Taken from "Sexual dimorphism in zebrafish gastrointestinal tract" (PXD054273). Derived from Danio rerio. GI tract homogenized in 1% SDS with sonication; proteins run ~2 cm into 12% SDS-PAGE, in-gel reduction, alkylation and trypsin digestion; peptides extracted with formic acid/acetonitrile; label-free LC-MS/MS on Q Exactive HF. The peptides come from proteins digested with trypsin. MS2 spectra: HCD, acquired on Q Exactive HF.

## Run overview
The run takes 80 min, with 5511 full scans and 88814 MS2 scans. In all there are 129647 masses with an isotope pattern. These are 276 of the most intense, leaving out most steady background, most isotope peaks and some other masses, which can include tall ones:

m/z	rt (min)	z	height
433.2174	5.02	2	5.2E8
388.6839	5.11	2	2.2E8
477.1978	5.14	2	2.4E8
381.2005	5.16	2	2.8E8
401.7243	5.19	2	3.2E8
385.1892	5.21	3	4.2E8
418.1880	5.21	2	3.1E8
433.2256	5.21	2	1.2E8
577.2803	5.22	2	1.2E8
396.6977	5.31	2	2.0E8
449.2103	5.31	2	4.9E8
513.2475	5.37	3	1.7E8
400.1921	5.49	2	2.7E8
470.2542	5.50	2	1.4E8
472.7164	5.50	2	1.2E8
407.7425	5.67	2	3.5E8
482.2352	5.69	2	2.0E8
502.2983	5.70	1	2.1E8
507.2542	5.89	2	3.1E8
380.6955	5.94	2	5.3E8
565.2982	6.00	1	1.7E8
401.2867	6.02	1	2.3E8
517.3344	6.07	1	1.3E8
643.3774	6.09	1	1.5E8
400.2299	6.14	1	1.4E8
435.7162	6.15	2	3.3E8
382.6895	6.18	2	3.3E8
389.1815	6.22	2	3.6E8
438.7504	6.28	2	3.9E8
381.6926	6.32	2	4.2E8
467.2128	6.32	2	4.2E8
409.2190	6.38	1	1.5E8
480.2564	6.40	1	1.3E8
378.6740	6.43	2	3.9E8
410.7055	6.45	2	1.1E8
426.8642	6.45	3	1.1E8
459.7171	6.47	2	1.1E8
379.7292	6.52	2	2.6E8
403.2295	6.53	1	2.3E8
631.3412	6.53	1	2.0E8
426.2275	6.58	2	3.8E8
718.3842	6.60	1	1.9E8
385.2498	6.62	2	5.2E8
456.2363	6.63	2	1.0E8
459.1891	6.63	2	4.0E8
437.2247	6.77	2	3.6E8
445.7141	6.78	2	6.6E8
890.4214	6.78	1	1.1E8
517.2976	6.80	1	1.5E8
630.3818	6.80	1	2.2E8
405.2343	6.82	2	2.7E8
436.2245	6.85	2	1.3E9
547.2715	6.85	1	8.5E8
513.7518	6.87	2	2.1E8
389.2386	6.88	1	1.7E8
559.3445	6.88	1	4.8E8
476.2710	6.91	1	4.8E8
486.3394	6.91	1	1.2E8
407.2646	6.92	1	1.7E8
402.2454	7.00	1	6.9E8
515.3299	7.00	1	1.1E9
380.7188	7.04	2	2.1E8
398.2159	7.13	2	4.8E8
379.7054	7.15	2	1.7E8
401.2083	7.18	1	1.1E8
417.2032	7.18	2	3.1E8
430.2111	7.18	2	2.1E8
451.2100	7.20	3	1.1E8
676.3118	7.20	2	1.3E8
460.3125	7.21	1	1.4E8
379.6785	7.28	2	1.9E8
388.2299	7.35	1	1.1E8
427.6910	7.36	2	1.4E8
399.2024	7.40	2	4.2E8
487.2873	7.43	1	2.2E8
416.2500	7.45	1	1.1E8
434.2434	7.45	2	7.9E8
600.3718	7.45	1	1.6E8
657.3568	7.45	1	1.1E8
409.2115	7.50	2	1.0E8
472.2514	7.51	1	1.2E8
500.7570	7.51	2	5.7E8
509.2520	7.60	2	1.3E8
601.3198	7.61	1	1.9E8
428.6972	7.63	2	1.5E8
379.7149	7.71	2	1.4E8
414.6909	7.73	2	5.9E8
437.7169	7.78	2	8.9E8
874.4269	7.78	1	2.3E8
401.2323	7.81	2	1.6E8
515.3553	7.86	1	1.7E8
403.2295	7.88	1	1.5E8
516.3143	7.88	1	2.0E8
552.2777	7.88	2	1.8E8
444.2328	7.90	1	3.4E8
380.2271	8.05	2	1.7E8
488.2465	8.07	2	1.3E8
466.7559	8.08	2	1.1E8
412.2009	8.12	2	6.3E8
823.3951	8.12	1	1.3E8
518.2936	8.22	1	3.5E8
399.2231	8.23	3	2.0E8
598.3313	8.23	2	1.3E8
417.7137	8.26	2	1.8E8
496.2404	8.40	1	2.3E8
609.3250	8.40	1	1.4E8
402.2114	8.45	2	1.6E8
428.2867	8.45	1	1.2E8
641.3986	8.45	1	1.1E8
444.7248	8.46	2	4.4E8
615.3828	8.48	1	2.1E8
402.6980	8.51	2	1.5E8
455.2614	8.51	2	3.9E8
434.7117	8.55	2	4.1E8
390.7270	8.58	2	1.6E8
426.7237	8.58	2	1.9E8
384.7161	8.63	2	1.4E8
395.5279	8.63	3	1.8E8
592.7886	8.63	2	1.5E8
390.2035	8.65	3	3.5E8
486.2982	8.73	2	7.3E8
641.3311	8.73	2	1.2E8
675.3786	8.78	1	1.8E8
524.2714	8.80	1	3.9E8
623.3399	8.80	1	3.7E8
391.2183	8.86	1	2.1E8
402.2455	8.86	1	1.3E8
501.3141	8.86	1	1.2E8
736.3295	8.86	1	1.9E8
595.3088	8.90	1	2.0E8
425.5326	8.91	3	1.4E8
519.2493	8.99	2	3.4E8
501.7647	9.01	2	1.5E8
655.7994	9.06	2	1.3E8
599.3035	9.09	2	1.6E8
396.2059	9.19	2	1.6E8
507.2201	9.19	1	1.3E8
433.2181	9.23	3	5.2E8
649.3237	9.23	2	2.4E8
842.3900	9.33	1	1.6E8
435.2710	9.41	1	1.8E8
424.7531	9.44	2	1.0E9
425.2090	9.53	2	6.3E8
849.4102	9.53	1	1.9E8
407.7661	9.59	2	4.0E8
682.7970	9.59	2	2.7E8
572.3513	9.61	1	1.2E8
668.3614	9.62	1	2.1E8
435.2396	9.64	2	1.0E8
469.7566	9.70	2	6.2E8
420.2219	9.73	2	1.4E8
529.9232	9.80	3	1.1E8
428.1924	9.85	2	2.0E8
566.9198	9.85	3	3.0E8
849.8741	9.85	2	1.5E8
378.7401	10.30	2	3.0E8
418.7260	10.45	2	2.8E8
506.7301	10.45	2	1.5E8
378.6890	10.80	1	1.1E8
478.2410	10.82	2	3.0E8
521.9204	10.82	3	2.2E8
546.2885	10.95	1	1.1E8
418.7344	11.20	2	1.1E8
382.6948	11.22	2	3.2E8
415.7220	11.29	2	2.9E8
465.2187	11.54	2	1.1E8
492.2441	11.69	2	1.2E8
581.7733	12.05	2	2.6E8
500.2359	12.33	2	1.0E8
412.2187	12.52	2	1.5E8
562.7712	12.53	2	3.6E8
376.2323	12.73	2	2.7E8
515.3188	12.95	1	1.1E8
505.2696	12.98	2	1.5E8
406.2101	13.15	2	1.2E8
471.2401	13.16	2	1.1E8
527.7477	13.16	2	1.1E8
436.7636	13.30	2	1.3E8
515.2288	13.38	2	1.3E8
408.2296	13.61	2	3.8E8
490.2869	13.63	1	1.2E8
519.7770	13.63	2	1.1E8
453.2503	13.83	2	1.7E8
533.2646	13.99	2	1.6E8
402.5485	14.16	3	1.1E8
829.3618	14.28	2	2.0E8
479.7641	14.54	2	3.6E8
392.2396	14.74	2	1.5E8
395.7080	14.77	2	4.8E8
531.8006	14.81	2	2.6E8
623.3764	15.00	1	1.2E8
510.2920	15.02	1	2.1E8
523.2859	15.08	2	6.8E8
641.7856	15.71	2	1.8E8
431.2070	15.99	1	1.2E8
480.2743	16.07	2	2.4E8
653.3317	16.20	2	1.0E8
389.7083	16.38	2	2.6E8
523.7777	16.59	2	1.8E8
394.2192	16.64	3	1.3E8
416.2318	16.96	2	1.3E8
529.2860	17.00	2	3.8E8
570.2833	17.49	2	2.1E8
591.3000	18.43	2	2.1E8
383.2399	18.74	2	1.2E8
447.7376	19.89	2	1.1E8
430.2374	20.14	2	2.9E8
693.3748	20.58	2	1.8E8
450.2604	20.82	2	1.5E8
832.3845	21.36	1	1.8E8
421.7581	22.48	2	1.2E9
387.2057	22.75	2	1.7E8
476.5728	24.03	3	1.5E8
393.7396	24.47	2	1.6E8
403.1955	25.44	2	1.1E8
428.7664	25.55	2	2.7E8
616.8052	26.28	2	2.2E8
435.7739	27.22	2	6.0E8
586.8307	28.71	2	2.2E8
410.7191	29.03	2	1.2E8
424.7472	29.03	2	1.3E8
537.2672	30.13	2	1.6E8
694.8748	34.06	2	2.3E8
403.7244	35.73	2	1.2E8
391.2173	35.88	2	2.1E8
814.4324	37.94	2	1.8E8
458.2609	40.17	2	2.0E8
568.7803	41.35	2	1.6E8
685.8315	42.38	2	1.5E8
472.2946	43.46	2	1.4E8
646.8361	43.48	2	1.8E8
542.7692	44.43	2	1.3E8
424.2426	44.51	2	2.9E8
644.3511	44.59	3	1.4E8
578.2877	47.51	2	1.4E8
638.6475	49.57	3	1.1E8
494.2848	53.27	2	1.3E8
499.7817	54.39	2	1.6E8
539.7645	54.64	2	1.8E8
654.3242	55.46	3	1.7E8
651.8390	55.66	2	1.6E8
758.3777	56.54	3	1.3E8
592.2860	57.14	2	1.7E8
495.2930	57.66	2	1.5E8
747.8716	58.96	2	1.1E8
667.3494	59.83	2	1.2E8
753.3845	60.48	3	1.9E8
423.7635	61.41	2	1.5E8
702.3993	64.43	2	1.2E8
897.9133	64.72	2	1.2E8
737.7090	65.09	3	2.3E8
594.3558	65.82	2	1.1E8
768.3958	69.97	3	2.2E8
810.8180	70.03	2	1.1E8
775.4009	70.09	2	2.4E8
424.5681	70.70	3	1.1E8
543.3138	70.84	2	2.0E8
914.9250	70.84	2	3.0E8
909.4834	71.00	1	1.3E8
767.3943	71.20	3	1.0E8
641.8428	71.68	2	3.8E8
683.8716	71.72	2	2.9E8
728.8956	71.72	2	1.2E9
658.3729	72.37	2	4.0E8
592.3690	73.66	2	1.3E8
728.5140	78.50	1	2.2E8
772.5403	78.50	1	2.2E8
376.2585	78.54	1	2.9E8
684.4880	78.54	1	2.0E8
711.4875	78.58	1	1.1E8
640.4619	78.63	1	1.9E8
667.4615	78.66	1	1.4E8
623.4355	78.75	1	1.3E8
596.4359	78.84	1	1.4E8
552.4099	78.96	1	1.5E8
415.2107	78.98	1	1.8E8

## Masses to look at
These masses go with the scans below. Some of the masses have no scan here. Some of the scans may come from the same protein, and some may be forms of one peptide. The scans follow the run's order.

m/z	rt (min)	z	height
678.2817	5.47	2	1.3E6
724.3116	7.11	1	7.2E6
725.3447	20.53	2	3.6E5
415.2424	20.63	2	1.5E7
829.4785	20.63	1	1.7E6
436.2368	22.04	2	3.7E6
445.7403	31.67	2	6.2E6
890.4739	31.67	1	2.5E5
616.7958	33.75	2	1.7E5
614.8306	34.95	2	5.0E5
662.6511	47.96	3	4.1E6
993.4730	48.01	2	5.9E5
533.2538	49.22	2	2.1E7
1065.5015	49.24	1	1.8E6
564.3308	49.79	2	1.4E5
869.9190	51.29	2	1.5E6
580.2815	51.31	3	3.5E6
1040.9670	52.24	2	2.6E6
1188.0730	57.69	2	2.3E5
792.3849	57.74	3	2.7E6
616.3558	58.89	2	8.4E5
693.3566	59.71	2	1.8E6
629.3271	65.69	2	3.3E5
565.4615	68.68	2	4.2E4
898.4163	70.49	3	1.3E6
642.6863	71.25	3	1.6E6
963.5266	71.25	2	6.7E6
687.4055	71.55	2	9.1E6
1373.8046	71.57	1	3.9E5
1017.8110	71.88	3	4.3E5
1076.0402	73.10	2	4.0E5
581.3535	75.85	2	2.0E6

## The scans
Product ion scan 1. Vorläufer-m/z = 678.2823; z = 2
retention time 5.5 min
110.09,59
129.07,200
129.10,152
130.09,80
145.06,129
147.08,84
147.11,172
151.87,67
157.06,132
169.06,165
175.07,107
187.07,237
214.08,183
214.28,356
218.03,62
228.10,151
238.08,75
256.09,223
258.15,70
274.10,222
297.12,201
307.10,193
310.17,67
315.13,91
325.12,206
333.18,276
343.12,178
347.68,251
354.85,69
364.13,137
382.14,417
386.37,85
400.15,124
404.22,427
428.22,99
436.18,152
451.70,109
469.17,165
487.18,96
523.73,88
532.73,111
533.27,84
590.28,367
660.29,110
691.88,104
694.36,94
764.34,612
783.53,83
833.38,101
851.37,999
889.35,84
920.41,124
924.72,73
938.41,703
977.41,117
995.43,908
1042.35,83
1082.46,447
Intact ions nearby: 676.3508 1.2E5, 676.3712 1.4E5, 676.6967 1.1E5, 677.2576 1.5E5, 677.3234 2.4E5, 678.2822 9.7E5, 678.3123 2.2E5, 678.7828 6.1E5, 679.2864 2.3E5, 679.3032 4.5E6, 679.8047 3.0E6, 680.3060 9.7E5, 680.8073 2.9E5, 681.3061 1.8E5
Candidate sequences:
  EGSSGSSSSGEAGEK (99%)
Protein: Stress-70 protein, mitochondrial (hspa9, Q5XJ12)
Fragment annotation: y9 851.37; y11 995.43; y10 938.41; y8 764.34; y12 1082.46; y4 404.22; y6 590.28; y3 333.18; b2 187.07; b3-H2O 256.09; b3 274.10; internal AG 129.07; b4-H2O 343.12; y1 147.11; b2-H2O 169.06; y1-H2O 129.10; internal SS-H2O 157.06; internal GS 145.06; y10-H2O 920.41; b5-H2O 400.15; y11-H2O 977.41; y12-H2O^2 532.73; internal SS 175.07; b6-H2O 487.18; internal GEAG 315.13; internal SS-CO 147.08; y1-NH3 130.09; y2-H2O 258.15

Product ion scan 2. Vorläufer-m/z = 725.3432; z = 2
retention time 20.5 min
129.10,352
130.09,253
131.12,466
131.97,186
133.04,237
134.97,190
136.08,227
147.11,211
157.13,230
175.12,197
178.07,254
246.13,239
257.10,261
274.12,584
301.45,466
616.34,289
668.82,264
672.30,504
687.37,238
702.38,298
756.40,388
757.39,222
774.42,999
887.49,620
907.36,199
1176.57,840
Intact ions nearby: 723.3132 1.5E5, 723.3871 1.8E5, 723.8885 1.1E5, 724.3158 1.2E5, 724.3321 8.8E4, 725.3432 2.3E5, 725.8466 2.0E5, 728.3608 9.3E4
Candidate sequences:
  LC[+57.0215]C[+57.0215]ELSANQQVK (95%)
Protein: Protein C19orf12 homolog (si:ch211-238a12.2, Q1L990)
Fragment annotation: y7 774.42; y10 1176.57; y8 887.49; b2 274.12; y7-H2O 756.40; y1-H2O 129.10; y5 616.34; y1-NH3 130.09; a2 246.13; y6 687.37; immonium C(cam) 133.04; y7-NH3 757.39; y1 147.11

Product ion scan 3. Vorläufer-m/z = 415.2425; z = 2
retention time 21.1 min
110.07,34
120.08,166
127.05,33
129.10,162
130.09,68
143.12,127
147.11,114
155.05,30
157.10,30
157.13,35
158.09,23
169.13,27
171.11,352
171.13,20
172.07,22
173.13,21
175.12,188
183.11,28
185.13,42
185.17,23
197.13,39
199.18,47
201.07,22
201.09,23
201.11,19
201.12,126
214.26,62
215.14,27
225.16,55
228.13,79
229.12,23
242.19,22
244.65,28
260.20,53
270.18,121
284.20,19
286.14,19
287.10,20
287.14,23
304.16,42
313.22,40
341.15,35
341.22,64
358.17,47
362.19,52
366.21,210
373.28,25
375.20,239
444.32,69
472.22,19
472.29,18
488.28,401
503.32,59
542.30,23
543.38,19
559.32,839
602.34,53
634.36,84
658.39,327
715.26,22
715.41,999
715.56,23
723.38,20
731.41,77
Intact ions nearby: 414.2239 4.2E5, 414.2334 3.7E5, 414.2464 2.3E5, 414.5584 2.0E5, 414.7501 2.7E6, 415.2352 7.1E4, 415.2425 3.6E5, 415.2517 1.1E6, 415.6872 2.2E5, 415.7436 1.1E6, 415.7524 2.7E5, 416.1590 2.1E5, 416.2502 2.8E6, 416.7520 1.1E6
Candidate sequences:
  GNDVALLK (90%)
Protein: pancreatic elastase (cela1.5, Q6DHC9)
Fragment annotation: y1-H2O 129.10; y1 147.11; y4 444.32; y1-NH3 130.09; y2 260.20; b2-NH3 155.05; y3 373.28; b2 172.07; y2-H2O 242.19; b3 287.10; y5 543.38

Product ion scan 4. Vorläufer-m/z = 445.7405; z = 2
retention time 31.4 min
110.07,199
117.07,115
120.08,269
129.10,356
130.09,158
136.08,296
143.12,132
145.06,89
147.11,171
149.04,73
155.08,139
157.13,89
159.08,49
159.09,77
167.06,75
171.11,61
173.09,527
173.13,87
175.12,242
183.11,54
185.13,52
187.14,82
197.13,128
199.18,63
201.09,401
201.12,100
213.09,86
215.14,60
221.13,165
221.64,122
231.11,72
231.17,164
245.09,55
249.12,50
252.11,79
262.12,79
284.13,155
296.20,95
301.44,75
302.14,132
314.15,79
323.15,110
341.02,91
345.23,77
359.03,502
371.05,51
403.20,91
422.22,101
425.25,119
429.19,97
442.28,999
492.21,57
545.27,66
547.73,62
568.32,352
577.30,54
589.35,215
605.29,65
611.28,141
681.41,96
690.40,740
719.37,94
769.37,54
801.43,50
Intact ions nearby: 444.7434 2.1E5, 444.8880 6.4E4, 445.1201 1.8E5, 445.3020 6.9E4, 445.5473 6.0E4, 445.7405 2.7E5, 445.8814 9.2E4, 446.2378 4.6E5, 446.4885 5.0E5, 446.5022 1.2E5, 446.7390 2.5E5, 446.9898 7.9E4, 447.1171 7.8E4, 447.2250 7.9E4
Candidate sequences:
  AETFPGIR (99%)
Protein: Acyltransferase (mogat3b, A2BHM7)
Fragment annotation: y4 442.28; y6 690.40; a2 173.09; b2 201.09; immonium F 120.08; y1 175.12; y5 589.35; internal TF-CO 221.13; b3-H2O 284.13; internal PG 155.08; internal GI-CO 143.12; b3 302.14; y4^2 221.64; y4-NH3 425.25; internal TFPG 403.20; y3 345.23; internal TF-H2O 231.11; internal GI 171.11; y7-H2O 801.43; internal TF 249.12

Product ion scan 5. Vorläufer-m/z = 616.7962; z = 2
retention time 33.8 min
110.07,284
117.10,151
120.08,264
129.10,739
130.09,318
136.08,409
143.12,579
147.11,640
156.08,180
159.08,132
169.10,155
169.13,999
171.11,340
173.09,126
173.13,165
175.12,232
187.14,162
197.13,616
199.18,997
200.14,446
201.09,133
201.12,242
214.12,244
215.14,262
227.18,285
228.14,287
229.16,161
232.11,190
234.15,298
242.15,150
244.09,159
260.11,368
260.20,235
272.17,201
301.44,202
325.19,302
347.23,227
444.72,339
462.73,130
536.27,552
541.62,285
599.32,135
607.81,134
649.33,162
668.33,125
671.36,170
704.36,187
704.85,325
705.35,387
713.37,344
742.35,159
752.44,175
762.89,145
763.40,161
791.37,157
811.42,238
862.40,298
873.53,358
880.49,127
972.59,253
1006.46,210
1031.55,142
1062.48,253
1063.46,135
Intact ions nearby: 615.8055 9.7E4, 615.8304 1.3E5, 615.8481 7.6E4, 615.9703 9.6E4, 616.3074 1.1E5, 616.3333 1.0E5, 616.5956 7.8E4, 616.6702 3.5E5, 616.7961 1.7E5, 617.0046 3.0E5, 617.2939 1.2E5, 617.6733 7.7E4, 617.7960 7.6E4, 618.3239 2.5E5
Candidate sequences:
  AVAEYYPEYK (99%)
Protein: V-type proton ATPase subunit d 1 (atp6v0d1, Q6PGV1)
Fragment annotation: y1-H2O 129.10; y1 147.11; a2 143.12; y4 536.27; immonium Y 136.08; b2 171.11; y1-NH3 130.09; y6 862.40; y8 1062.48; b3 242.15

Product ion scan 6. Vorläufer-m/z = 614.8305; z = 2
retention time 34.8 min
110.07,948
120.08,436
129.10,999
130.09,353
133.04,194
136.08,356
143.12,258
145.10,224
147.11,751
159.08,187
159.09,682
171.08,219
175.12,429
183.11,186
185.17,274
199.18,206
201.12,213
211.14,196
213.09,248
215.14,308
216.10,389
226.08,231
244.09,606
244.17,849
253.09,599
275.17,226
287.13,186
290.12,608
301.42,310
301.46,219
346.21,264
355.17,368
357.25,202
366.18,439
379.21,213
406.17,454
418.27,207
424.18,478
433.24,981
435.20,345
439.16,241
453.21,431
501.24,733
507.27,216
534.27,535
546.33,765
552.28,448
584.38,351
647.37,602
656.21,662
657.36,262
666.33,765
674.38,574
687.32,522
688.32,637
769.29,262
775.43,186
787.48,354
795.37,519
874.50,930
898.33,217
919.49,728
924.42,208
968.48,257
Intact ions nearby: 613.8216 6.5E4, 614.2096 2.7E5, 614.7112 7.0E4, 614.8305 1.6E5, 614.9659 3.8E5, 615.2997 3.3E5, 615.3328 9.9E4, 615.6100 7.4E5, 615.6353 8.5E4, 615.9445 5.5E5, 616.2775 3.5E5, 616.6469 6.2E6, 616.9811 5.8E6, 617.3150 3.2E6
Candidate sequences:
  [-17.0265]-QAATSLQQASLK (99%)
Protein: Stress-70 protein, mitochondrial (hspa9, Q5XJ12)
Fragment annotation: y1-H2O 129.10; y8 874.50; y5 546.33; y1 147.11; y6 674.38; b5-H2O 424.18; b4 355.17; y7 787.48; y1-NH3 130.09; y6-NH3 657.36; y4 418.27
Another precursor seems to contribute: HDLSVNEEGSQTISAQK, 3+, precursor 614.97. Ions: b2 253.09; y2 275.17; y3 346.21; b3 366.18; y4 433.24; b4 453.21; b5 552.28; y6 647.37; b6 666.33; y7 775.43; b7 795.37; y9 919.49

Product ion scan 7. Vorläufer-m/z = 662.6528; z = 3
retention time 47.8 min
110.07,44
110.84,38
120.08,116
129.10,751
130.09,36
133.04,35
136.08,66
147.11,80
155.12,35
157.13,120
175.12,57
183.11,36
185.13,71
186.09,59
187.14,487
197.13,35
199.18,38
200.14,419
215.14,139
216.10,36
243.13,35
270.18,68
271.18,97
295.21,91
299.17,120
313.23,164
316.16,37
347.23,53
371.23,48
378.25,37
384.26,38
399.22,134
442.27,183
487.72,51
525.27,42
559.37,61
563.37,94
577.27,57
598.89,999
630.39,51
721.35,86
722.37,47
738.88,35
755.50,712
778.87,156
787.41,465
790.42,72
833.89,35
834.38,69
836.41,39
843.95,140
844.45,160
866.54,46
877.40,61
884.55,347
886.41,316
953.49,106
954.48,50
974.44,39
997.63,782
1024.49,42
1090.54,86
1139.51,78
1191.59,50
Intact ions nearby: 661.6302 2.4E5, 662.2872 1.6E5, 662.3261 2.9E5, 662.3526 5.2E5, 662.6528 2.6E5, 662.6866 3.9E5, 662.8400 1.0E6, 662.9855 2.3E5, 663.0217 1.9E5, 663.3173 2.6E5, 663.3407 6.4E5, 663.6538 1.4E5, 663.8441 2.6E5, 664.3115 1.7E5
Candidate sequences:
  TLSQDSYTHYC[+57.0215]AGTLIR (99%)
Protein: pancreatic elastase (cela1.5, Q6DHC9)
Fragment annotation: a2 187.14; y15^2 886.41; y13^2 778.87; b2 215.14; y8 953.49; y2-NH3 271.18; y9 1090.54; y12^2 721.35; y7 790.42; y14-NH3^2 834.38; immonium Y 136.08; y15-H2O^2 877.40; y1 175.12; y6 630.39; y10 1191.59; immonium H 110.07; y3-NH3 384.26; b2-H2O 197.13; y14-H2O^2 833.89; immonium C(cam) 133.04

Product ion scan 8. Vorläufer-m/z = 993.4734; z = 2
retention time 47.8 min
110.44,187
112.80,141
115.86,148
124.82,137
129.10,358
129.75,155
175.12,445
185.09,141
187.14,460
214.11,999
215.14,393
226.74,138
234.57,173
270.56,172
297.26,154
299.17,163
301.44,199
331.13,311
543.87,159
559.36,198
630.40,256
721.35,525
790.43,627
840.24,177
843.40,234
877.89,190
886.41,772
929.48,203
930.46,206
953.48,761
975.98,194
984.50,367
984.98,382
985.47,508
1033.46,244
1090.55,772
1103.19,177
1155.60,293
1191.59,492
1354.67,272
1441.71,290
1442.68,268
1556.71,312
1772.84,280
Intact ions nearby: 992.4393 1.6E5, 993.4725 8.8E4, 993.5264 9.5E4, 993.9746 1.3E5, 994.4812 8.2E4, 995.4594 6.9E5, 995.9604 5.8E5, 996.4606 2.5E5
The same neutral mass as scan 7, at another charge and at about the same time. Recurring here: that scan's y1, y6, y7, y8, y9, y10, y12^2 and y15^2.
Candidate sequences:
  TLSQDSYTHYC[+57.0215]AGTLIR (99%)
Protein: pancreatic elastase (cela1.5, Q6DHC9)
Fragment annotation: y15^2 886.41; y9 1090.55; y8 953.48; y7 790.43; y12^2 721.35; prec-NH3^2 13C 985.47; y10 1191.59; a2 187.14; y1 175.12; b2 215.14; prec-NH3^2 984.98; y13 1556.71; internal SQD 331.13; y12 1441.71; y11 1354.67; y6 630.40; b9 1033.46; y5 559.36; y15-NH3^2 877.89

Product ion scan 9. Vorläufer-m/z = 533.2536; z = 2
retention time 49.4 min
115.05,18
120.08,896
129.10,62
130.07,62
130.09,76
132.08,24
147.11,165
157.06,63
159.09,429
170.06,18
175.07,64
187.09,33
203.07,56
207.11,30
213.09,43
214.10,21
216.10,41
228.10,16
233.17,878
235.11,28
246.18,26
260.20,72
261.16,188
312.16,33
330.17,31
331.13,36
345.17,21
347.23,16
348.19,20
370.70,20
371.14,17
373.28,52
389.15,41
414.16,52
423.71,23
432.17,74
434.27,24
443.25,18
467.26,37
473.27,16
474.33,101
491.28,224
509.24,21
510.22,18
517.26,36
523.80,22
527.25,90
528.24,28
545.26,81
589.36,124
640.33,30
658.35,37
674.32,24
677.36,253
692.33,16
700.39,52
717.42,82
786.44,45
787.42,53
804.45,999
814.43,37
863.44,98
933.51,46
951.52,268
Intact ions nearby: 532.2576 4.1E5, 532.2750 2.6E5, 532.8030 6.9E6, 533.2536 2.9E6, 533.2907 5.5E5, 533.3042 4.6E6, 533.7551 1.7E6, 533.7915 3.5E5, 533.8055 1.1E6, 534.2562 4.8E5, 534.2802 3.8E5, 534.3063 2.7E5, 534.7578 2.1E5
Candidate sequences:
  SDWWGSTVK (99%)
Protein: pancreatic elastase (cela1.5, Q6DHC9)
Fragment annotation: immonium W 159.09; y6 677.36; y5 491.28; y1 147.11; y7 863.44; y1-NH3 130.09; a2 175.07; y1-H2O 129.10; b2 203.07; b3 389.15; y2 246.18; y7-NH3^2 423.71; b3-H2O 371.14; y3 347.23; y5-H2O 473.27

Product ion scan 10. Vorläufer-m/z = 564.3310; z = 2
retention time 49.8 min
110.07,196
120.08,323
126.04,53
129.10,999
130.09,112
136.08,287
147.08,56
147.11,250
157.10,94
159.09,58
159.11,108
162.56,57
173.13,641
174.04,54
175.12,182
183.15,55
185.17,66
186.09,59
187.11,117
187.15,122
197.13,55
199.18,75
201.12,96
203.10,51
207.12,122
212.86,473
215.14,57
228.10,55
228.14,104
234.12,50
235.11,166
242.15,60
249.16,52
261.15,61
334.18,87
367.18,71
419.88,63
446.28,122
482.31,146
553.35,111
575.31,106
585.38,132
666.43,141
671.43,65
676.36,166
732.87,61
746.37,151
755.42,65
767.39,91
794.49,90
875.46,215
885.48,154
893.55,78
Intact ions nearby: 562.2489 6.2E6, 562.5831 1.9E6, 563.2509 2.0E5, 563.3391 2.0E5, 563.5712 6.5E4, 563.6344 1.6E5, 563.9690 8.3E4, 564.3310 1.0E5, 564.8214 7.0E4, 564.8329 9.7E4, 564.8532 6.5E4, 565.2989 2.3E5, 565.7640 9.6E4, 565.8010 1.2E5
Candidate sequences:
  AYVQLAPLPR (99%)
Protein: pancreatic elastase (cela1.5, Q6DHC9)
Fragment annotation: immonium Y 136.08; y1 175.12; b2 235.11; y4 482.31; y6 666.43; a2 207.12; y5 553.35; y7 794.49; b3 334.18; y8 893.55

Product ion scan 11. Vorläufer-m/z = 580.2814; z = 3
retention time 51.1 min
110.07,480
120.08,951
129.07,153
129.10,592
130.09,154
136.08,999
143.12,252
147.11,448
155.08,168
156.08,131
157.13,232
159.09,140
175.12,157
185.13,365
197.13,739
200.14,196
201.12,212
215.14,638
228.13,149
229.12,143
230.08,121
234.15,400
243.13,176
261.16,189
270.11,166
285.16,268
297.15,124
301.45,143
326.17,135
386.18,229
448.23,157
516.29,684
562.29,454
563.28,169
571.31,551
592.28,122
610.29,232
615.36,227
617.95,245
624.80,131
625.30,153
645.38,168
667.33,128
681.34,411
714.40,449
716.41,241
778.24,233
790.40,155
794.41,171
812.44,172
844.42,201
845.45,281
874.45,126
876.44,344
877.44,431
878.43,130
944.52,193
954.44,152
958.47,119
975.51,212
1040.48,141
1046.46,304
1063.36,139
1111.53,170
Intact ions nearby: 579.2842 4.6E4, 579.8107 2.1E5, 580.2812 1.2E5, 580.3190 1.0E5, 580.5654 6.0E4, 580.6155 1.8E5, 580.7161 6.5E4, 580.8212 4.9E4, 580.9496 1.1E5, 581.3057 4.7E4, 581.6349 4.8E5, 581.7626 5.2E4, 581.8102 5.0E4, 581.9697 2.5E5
Candidate sequences:
  EITFHAYSDLNDVSK (99%)
Protein: pancreatic elastase (cela1.5, Q6DHC9)
Fragment annotation: immonium Y 136.08; immonium F 120.08; a2 215.14; y1-H2O 129.10; immonium H 110.07; y5 562.29; y1 147.11; b6-H2O 681.34; y2 234.15; b9-H2O 1046.46; b5-H2O 610.29; internal TFH 386.18; b2 243.13; y10 1111.53; y4 448.23; y7 790.40; y1-NH3 130.09; y11^2 13C 625.30; y9 1040.48; b3-H2O 326.17; y11^2 624.80

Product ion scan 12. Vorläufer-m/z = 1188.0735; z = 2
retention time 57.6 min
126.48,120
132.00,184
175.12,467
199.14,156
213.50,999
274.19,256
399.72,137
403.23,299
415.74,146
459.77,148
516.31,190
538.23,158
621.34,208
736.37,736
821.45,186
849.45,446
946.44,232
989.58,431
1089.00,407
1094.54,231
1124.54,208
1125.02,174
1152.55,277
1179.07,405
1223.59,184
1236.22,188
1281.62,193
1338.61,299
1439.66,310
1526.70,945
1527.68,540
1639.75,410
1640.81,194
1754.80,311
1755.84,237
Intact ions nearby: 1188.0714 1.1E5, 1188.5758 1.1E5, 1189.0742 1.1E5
Candidate sequences:
  VVLGDHDISTDEGTEQYIEVR (99%)
Protein: pancreatic elastase (cela1.5, Q6DHC9)
Fragment annotation: y13 1526.70; b7 736.37; y1 175.12; b8 849.45; y14 1639.75; y19^2 1089.00; prec-H2O^2 1179.07; y15 1754.80; b14 1439.66; b13 1338.61; y3 403.23; b11 1152.55; y2 274.19; y16^2 946.44; y9 1094.54; b6 621.34; b12 1281.62; y4 516.31; a8 821.45; y10 1223.59; b2 199.14

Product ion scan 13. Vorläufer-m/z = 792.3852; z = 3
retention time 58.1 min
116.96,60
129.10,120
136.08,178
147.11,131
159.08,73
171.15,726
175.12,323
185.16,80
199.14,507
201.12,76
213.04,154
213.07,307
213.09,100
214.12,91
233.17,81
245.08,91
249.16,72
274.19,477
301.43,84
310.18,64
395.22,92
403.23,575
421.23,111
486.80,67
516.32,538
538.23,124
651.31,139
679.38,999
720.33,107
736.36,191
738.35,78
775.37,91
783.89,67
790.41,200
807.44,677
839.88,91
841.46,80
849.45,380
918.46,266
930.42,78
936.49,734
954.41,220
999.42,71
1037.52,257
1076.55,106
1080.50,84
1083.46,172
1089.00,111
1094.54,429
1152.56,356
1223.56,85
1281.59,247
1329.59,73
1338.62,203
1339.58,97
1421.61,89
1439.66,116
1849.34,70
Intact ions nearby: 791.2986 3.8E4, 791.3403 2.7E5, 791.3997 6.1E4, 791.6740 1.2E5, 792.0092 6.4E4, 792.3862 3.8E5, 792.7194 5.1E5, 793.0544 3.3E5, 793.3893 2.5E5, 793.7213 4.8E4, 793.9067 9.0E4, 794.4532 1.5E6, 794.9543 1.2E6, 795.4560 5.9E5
Same neutral mass as scan 12, in a different charge state and at about the same time. Recurring here: that scan's b13, b14, y1, y2, y3, y4, y9 and y19^2.
Candidate sequences:
  VVLGDHDISTDEGTEQYIEVR (99%)
Protein: pancreatic elastase (cela1.5, Q6DHC9)
Fragment annotation: y5 679.38; b9 936.49; a2 171.15; y6 807.44; y3 403.23; y4 516.32; b2 199.14; y2 274.19; y9 1094.54; b8 849.45; b11 1152.56; y1 175.12; b9-H2O 918.46; b10 1037.52; b12 1281.59; b13 1338.62; y6-NH3 790.41; b7 736.36; immonium Y 136.08; b14 1439.66; y19^2 1089.00; b14^2 720.33; y9-H2O 1076.55; y6-H2O^2 395.22; b16-H2O^2 839.88; internal DE 245.08; y19-NH3^2 1080.50; b17^2 930.42; internal IS 201.12; internal GT 159.08

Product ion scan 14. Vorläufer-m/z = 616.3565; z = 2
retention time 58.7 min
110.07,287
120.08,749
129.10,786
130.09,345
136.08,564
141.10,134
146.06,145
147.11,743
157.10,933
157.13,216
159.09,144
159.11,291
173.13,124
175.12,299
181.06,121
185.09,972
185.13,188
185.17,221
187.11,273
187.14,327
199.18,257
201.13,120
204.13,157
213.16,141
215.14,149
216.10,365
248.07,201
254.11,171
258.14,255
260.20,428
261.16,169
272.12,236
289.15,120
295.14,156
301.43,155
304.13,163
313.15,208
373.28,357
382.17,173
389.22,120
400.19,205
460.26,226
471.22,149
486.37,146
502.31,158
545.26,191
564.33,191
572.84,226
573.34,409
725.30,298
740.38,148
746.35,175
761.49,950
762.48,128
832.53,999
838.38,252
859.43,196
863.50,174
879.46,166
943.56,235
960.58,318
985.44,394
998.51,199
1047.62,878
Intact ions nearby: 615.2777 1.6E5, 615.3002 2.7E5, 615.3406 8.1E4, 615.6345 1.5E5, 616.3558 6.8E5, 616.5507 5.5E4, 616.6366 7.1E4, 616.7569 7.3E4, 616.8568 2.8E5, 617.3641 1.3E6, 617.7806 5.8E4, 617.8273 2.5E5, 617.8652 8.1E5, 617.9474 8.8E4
Candidate sequences:
  SPSQAGAFILIK (99%)
Protein: Stress-70 protein, mitochondrial (hspa9, Q5XJ12)
Fragment annotation: y8 832.53; b2 185.09; y7 761.49; a2 157.10; y10 1047.62; y1-H2O 129.10; immonium F 120.08; y1 147.11; y2 260.20; internal SQ 216.10; y3 373.28; y1-NH3 130.09; y9 960.58; b3 272.12; y9-NH3 943.56; y11^2 572.84; internal PSQ 313.15; b4 400.19; b9 859.43; y11-NH3^2 564.33; b8 746.35; b4-H2O 382.17; b3-H2O 254.11; internal FI 261.16; internal PSQ-H2O 295.14; b5 471.22; y4 486.37; internal GAFI 389.22

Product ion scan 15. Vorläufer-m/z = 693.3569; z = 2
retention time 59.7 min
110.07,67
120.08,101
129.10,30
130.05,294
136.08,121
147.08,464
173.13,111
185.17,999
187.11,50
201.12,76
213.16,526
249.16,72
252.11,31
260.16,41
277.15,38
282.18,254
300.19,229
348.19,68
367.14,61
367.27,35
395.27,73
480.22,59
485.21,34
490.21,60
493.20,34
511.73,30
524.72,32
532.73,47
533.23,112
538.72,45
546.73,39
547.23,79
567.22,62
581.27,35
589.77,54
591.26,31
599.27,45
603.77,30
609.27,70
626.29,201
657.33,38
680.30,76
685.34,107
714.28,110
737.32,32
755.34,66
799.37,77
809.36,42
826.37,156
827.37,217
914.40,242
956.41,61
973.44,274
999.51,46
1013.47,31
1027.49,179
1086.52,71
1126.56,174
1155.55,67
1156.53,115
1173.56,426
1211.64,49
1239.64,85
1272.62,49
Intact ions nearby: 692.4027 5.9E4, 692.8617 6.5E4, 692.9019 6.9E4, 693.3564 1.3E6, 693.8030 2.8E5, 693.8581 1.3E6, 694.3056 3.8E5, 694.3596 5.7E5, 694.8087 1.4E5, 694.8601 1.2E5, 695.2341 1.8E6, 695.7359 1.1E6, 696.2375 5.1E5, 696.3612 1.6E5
Candidate sequences:
  IVSLFAEHNDLQ (99%)
Protein: Eukaryotic translation initiation factor 2 subunit 3 (eif2s3, F1QGW6)
Fragment annotation: a2 185.17; b2 213.16; y1 147.08; y10 1173.56; y1-NH3 130.05; y8 973.44; b3-H2O 282.18; b3 300.19; y5 626.29; b10 1126.56; y7 826.37; y10-NH3 1156.53; internal SL-CO 173.13; immonium F 120.08; b11 1239.64; internal SL 201.12; b4-H2O 395.27; y9 1086.52; y5-NH3 609.27; internal SLF 348.19; immonium H 110.07; y10-H2O 1155.55; y6 755.34; internal HND 367.14; y8-NH3 956.41; internal VS 187.11; y11 1272.62; y2 260.16; internal FAEH 485.21; y6-H2O 737.32; internal HN 252.11

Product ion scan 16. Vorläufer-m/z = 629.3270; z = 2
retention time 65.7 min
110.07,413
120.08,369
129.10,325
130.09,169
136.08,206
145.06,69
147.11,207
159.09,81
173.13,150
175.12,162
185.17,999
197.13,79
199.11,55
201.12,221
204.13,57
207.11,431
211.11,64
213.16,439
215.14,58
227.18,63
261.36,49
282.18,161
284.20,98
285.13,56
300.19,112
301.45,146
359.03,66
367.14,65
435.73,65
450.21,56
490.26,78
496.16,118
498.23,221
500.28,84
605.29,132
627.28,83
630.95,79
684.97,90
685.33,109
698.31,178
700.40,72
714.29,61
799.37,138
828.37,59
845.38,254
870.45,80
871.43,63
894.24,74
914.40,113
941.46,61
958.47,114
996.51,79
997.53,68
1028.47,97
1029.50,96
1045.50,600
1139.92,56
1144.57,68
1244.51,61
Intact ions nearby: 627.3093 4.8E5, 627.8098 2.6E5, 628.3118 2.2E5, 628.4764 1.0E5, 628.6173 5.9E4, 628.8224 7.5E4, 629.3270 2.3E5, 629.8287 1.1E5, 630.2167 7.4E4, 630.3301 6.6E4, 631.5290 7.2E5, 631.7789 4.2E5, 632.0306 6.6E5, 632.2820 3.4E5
Relative to scan 15, this peptide measures about 128.06 Da lighter. Recurring here: scan 15's b2 and b3. Moved by the same mass: that scan's y5 to 498.23 (y4 here), y6 to 627.28 (y5 here), y7 to 698.31 (y6 here), y8 to 845.38 (y7 here), y9 to 958.47 (y8 here).
Candidate sequences:
  IVSLFAEHNDL (99%)
Protein: Eukaryotic translation initiation factor 2 subunit 3 (eif2s3, F1QGW6)
Fragment annotation: a2 185.17; y9 1045.50; b2 213.16; immonium H 110.07; immonium F 120.08; y7 845.38; y4 498.23; internal SL 201.12; y6 698.31; b3-H2O 282.18; internal SL-CO 173.13; y8 958.47; b3 300.19; y9-NH3 1028.47; y5 627.28; y10 1144.57; internal HND 367.14

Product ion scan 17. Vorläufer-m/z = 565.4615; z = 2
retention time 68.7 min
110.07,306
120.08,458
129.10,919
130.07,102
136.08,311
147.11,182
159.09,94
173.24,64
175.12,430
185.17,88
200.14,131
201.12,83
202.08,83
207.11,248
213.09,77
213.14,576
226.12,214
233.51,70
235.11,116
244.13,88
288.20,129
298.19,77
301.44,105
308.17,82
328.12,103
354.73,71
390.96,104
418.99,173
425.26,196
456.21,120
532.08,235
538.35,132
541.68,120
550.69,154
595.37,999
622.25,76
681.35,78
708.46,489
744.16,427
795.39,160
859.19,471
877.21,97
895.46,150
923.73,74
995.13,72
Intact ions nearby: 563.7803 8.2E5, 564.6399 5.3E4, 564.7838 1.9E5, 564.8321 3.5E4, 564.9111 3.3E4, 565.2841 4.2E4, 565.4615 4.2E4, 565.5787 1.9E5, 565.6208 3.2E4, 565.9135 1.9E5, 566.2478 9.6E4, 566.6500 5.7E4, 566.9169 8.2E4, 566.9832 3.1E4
Candidate sequences: no confident match

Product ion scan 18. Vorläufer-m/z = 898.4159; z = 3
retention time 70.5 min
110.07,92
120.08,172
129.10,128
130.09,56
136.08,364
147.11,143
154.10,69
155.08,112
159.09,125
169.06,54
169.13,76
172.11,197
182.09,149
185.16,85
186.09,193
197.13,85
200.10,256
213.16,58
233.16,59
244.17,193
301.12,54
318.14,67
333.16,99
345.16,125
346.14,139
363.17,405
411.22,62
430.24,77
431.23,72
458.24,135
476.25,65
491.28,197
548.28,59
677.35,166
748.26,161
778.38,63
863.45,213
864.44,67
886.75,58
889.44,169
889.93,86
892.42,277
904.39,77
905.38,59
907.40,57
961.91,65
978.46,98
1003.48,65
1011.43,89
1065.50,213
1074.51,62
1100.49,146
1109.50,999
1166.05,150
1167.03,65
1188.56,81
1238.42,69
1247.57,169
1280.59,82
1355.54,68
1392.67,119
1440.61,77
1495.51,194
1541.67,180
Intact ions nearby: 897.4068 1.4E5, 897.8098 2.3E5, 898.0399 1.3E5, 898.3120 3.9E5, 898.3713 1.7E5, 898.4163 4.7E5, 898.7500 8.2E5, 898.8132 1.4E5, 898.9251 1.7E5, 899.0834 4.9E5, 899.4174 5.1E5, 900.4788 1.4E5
Compared with scan 9, this peptide measures about 1627.73 Da heavier. Recurring here: that scan's y1, y5, y6 and y7.
Candidate sequences:
  QAYLPVVDHETC[+57.0215]SQSDWWGSTVK (99%)
Protein: pancreatic elastase (cela1.5, Q6DHC9)
Fragment annotation: y19^2 1109.50; b3 363.17; immonium Y 136.08; prec-H2O^3 892.42; b2 200.10; y7 863.45; y9 1065.50; y5 491.28; a2 172.11; y13 1541.67; y21^2 1247.57; y6 677.35; y20^2 1166.05; b2-H2O 182.09; y19-H2O^2 1100.49; y1 147.11; b3-NH3 346.14; b4-H2O 458.24; y1-H2O 129.10; b3-H2O 345.16; immonium W 159.09; y8 978.46; immonium H 110.07; y17^2 1011.43; internal PV 197.13; y11 1280.59; y15^2 904.39; y12 1440.61; internal PV-CO 169.13; y16^2 961.91; b4 476.25; internal PVVD 411.22; internal PVVDH 548.28; b16-NH3^2 907.40; y1-NH3 130.09

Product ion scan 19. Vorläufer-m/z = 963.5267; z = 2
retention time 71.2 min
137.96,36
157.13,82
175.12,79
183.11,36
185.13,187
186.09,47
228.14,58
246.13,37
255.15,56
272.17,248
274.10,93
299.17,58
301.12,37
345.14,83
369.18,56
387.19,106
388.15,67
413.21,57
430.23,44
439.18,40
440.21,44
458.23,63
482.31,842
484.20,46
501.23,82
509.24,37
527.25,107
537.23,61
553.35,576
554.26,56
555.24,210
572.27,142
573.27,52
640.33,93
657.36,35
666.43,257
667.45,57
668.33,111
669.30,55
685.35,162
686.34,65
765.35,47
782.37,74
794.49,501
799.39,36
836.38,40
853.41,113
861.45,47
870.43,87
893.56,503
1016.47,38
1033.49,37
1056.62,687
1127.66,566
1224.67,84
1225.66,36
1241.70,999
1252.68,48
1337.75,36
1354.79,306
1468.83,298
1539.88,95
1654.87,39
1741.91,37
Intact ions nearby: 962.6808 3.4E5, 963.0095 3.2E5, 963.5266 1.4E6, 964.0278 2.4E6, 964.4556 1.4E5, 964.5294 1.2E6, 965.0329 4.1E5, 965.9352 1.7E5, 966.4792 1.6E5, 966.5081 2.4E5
Against scan 10, this peptide measures about 798.39 Da heavier. Shared peaks include that scan's y1, y4, y5, y6, y7 and y8. Shifted by that mass: scan 10's b2 to 1033.49 (b10 here).
Candidate sequences:
  LASDANLNAYVQLAPLPR (99%)
Protein: pancreatic elastase (cela1.5, Q6DHC9)
Fragment annotation: y11 1241.70; y4 482.31; y9 1056.62; y5 553.35; y10 1127.66; y8 893.56; y7 794.49; y12 1354.79; y13 1468.83; y6 666.43; y2 272.17; b6-NH3 555.24; b2 185.13; b7 685.35; b6 572.27; b9-NH3 853.41; b7-NH3 668.33; b4 387.19; y14 1539.88; internal ASD 274.10; b9 870.43; y11-NH3 1224.67; internal ASDA 345.14; a2 157.13; y1 175.12; b8-NH3 782.37; internal SDAN 388.15; b5 458.23; internal NL 228.14; internal ANL 299.17; y2-NH3 255.15; b6-H2O 554.26; b4-H2O 369.18; internal AN 186.09; a5 430.23; b5-H2O 440.21; b16 1654.87; b10-NH3 1016.47; internal DAN 301.12; y16 1741.91; b10 1033.49; y12-NH3 1337.75; b8 799.39; a7 657.36

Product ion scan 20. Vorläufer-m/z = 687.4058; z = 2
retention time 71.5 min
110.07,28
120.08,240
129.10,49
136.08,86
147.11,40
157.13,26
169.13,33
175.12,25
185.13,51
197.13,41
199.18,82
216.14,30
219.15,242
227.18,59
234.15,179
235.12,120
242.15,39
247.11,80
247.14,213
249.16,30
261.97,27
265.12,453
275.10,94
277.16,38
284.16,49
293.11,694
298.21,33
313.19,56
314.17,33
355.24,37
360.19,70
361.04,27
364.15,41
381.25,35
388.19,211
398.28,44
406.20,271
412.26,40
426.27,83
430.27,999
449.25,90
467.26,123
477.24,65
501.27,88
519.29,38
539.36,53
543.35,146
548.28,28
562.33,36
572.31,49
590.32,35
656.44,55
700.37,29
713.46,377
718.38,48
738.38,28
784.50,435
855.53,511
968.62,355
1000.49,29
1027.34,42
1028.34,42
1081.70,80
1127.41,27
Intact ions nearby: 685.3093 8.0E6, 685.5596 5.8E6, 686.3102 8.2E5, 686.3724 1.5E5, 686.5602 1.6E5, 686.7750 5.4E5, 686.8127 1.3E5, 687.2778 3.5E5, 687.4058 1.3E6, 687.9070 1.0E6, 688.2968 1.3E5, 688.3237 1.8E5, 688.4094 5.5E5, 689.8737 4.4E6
Candidate sequences:
  EYILAAGLLPVSK (99%)
Protein: Acyltransferase (mogat3b, A2BHM7)
Fragment annotation: y4 430.27; b2 293.11; y9 855.53; a2 265.12; y8 784.50; y7 713.46; y10 968.62; b3 406.20; b3-H2O 388.19; y2 234.15; y5 543.35; b2-H2O 275.10; b4-H2O 501.27; immonium Y 136.08; internal IL-CO 199.18; y11 1081.70; internal IL 227.18; internal LAAG 313.19; y6 656.44; internal LA 185.13; b5-H2O 572.31; internal PVS 284.16; y1-H2O 129.10; b7 718.38; internal PV 197.13; y4-H2O 412.26; y1 147.11; internal AGL 242.15; b4 519.29; internal YI 277.16; internal AGLL 355.24; a5 562.33; internal GLLP 381.25; b5 590.32; internal PV-CO 169.13; internal ILA 298.21; y2-H2O 216.14; internal YI-CO 249.16; b7-H2O 700.37; internal LA-CO 157.13

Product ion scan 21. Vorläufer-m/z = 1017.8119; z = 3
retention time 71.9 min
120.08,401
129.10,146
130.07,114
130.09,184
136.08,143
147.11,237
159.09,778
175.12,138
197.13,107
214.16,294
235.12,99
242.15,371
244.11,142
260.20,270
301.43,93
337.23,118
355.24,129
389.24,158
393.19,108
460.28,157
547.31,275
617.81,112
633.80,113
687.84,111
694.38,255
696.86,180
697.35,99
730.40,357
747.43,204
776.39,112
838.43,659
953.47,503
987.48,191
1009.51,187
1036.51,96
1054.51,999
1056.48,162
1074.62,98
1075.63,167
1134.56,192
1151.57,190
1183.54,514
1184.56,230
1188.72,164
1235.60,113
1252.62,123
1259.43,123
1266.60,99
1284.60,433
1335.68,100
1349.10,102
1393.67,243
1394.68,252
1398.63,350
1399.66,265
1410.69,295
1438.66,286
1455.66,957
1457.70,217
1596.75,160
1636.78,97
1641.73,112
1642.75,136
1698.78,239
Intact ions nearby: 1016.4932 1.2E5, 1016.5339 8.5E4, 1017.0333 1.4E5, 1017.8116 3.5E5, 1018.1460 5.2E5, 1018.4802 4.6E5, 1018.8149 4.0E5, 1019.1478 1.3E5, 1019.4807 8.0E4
Candidate sequences:
  QILPHGTPC[+57.0215]FTTGWGNTETDGSFSAELK (99%)
Protein: pancreatic elastase (cela1.5, Q6DHC9)
Fragment annotation: y10 1054.51; y14 1455.66; immonium W 159.09; y8 838.43; y11 1183.54; y9 953.47; y12 1284.60; immonium F 120.08; b2 242.15; b7-NH3 730.40; y13 1398.63; b13 1410.69; a2 214.16; y14-NH3 1438.66; y5 547.31; y2 260.20; y6 694.38; b13-NH3 13C 1394.68; b13-NH3 1393.67; y16 1698.78; y1 147.11; b7 747.43; b10-NH3 1134.56; b9-NH3 987.48; b10 1151.57; y1-NH3 130.09; b13-H2O^2 696.86; b14 1596.75; y3 389.24; y4 460.28; y1-H2O 129.10; internal GW 244.11; b3 355.24; b11 1252.62; b3-H2O 337.23; b11-NH3 1235.60; y12-H2O^2 633.80; b11-H2O^2 617.81; y15 1641.73; internal PHGT 393.19; y25^2 1349.10; b12-H2O 1335.68; y12-H2O 1266.60; internal PH 235.12; b13-NH3^2 697.35; b15-NH3 1636.78; y10-H2O 1036.51

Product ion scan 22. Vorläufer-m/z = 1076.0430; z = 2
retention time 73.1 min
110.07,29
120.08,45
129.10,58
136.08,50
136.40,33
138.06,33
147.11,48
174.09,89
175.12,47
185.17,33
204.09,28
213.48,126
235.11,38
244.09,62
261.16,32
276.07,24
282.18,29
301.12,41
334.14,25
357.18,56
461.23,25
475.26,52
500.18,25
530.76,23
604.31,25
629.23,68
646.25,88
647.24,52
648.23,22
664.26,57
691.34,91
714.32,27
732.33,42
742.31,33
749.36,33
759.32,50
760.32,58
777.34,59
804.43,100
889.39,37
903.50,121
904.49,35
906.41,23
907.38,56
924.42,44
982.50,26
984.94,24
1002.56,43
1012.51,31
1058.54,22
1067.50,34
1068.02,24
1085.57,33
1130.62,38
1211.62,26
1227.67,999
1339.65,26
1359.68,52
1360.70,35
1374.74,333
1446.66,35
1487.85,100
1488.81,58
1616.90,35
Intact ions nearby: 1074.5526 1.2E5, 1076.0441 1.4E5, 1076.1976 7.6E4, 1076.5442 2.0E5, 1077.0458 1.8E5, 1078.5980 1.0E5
Candidate sequences:
  SFGENELFPQVVLSEGSVGR (99%)
Protein: Acyltransferase (mogat3b, A2BHM7)
Fragment annotation: y12 1227.67; y13 1374.74; y9 903.50; y8 804.43; y14 1487.85; y7 691.34; b6-H2O 646.25; internal EN 244.09; b7 777.34; b7-NH3 760.32; b6 664.26; internal NEL 357.18; b8-NH3 907.38; y5 475.26; b6-NH3 647.24; b7-H2O 759.32; y1 175.12; immonium F 120.08; b8 924.42; y10 1002.56; internal GEN 301.12; y11 1130.62; b2 235.11; internal LF 261.16; y6 604.31; internal FGE 334.14; b8-H2O 906.41

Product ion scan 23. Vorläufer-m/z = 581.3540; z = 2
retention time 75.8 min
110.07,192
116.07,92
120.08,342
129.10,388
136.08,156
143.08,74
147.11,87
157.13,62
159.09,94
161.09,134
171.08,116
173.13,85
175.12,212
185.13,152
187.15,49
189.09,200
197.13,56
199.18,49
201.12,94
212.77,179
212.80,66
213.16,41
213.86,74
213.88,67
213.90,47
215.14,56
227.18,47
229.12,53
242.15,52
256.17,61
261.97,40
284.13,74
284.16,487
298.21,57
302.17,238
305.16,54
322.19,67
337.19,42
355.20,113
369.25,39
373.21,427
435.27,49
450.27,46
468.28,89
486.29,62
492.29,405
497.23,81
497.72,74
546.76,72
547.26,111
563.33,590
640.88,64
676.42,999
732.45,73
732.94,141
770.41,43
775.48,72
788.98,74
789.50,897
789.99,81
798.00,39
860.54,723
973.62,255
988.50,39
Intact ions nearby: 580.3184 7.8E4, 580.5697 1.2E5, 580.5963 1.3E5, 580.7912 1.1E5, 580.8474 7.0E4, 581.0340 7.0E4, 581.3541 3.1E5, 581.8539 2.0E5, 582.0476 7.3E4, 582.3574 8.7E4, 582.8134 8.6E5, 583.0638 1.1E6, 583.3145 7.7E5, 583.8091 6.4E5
Candidate sequences:
  STLAILAGLFR (99%)
Protein: Acyltransferase (mogat3b, A2BHM7)
Fragment annotation: y6 676.42; y7 789.50; y8 860.54; y5 563.33; b3-H2O 284.16; b4 373.21; y4 492.29; immonium F 120.08; y9 973.62; b3 302.17; y1 175.12; b2 189.09; internal LA 185.13; a2 161.09; b2-H2O 171.08; b4-H2O 355.20; b5-H2O 468.28; y2 322.19; b5 486.29; internal LA-CO 157.13; internal LAI 298.21; internal TL 215.14; internal TL-H2O 197.13; y2-NH3 305.16; internal LAG 242.15; internal IL-CO 199.18; y3 435.27; internal TL-CO 187.15; internal IL 227.18; internal AILA 369.25

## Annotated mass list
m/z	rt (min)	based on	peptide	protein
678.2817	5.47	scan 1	EGSSGSSSSGEAGEK	hspa9
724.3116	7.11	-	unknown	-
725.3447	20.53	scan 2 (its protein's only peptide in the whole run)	LC[+57.0215]C[+57.0215]ELSANQQVK	si:ch211-238a12.2 (rests on one peptide)
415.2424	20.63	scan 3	GNDVALLK	cela1.5
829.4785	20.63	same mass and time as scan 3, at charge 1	GNDVALLK	cela1.5
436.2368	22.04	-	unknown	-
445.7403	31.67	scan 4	AETFPGIR	mogat3b
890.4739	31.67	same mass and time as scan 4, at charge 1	AETFPGIR	mogat3b
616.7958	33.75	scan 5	AVAEYYPEYK	atp6v0d1
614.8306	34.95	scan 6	[-17.0265]-QAATSLQQASLK	hspa9
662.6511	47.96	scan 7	TLSQDSYTHYC[+57.0215]AGTLIR	cela1.5
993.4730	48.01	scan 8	TLSQDSYTHYC[+57.0215]AGTLIR	cela1.5
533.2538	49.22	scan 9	SDWWGSTVK	cela1.5
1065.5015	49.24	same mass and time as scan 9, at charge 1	SDWWGSTVK	cela1.5
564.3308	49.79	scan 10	AYVQLAPLPR	cela1.5
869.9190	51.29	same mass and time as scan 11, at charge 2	EITFHAYSDLNDVSK	cela1.5
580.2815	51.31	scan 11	EITFHAYSDLNDVSK	cela1.5
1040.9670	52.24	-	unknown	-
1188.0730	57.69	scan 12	VVLGDHDISTDEGTEQYIEVR	cela1.5
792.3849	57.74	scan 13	VVLGDHDISTDEGTEQYIEVR	cela1.5
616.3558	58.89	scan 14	SPSQAGAFILIK	hspa9
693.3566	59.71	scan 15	IVSLFAEHNDLQ	eif2s3
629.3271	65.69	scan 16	IVSLFAEHNDL	eif2s3
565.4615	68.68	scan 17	unknown	-
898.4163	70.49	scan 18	QAYLPVVDHETC[+57.0215]SQSDWWGSTVK	cela1.5
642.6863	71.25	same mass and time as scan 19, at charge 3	LASDANLNAYVQLAPLPR	cela1.5
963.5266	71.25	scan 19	LASDANLNAYVQLAPLPR	cela1.5
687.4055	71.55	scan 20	EYILAAGLLPVSK	mogat3b
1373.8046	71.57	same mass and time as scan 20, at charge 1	EYILAAGLLPVSK	mogat3b
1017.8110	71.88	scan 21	QILPHGTPC[+57.0215]FTTGWGNTETDGSFSAELK	cela1.5
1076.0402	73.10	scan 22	SFGENELFPQVVLSEGSVGR	mogat3b
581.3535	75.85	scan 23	STLAILAGLFR	mogat3b

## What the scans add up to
- Scans 1, 6 and 14: 3 peptides of Stress-70 protein, mitochondrial (hspa9, Q5XJ12). These scans cover residues 165-176, 638-649 and 663-677 of its 682 residues.
- Scans 3, 7, 8, 9, 10, 11, 12, 13, 18, 19 and 21: 9 peptides of pancreatic elastase (cela1.5, Q6DHC9). These scans cover residues 51-67, 87-148 and 151-201 of its 274 residues.
- Scans 4, 20, 22 and 23: 4 peptides of Acyltransferase (mogat3b, A2BHM7). These scans cover residues 136-154, 160-172 and 232-251 of its 336 residues.
- Scans 15 and 16: 2 peptides of Eukaryotic translation initiation factor 2 subunit 3 (eif2s3, F1QGW6). These scans cover residues 318-329 of its 472 residues.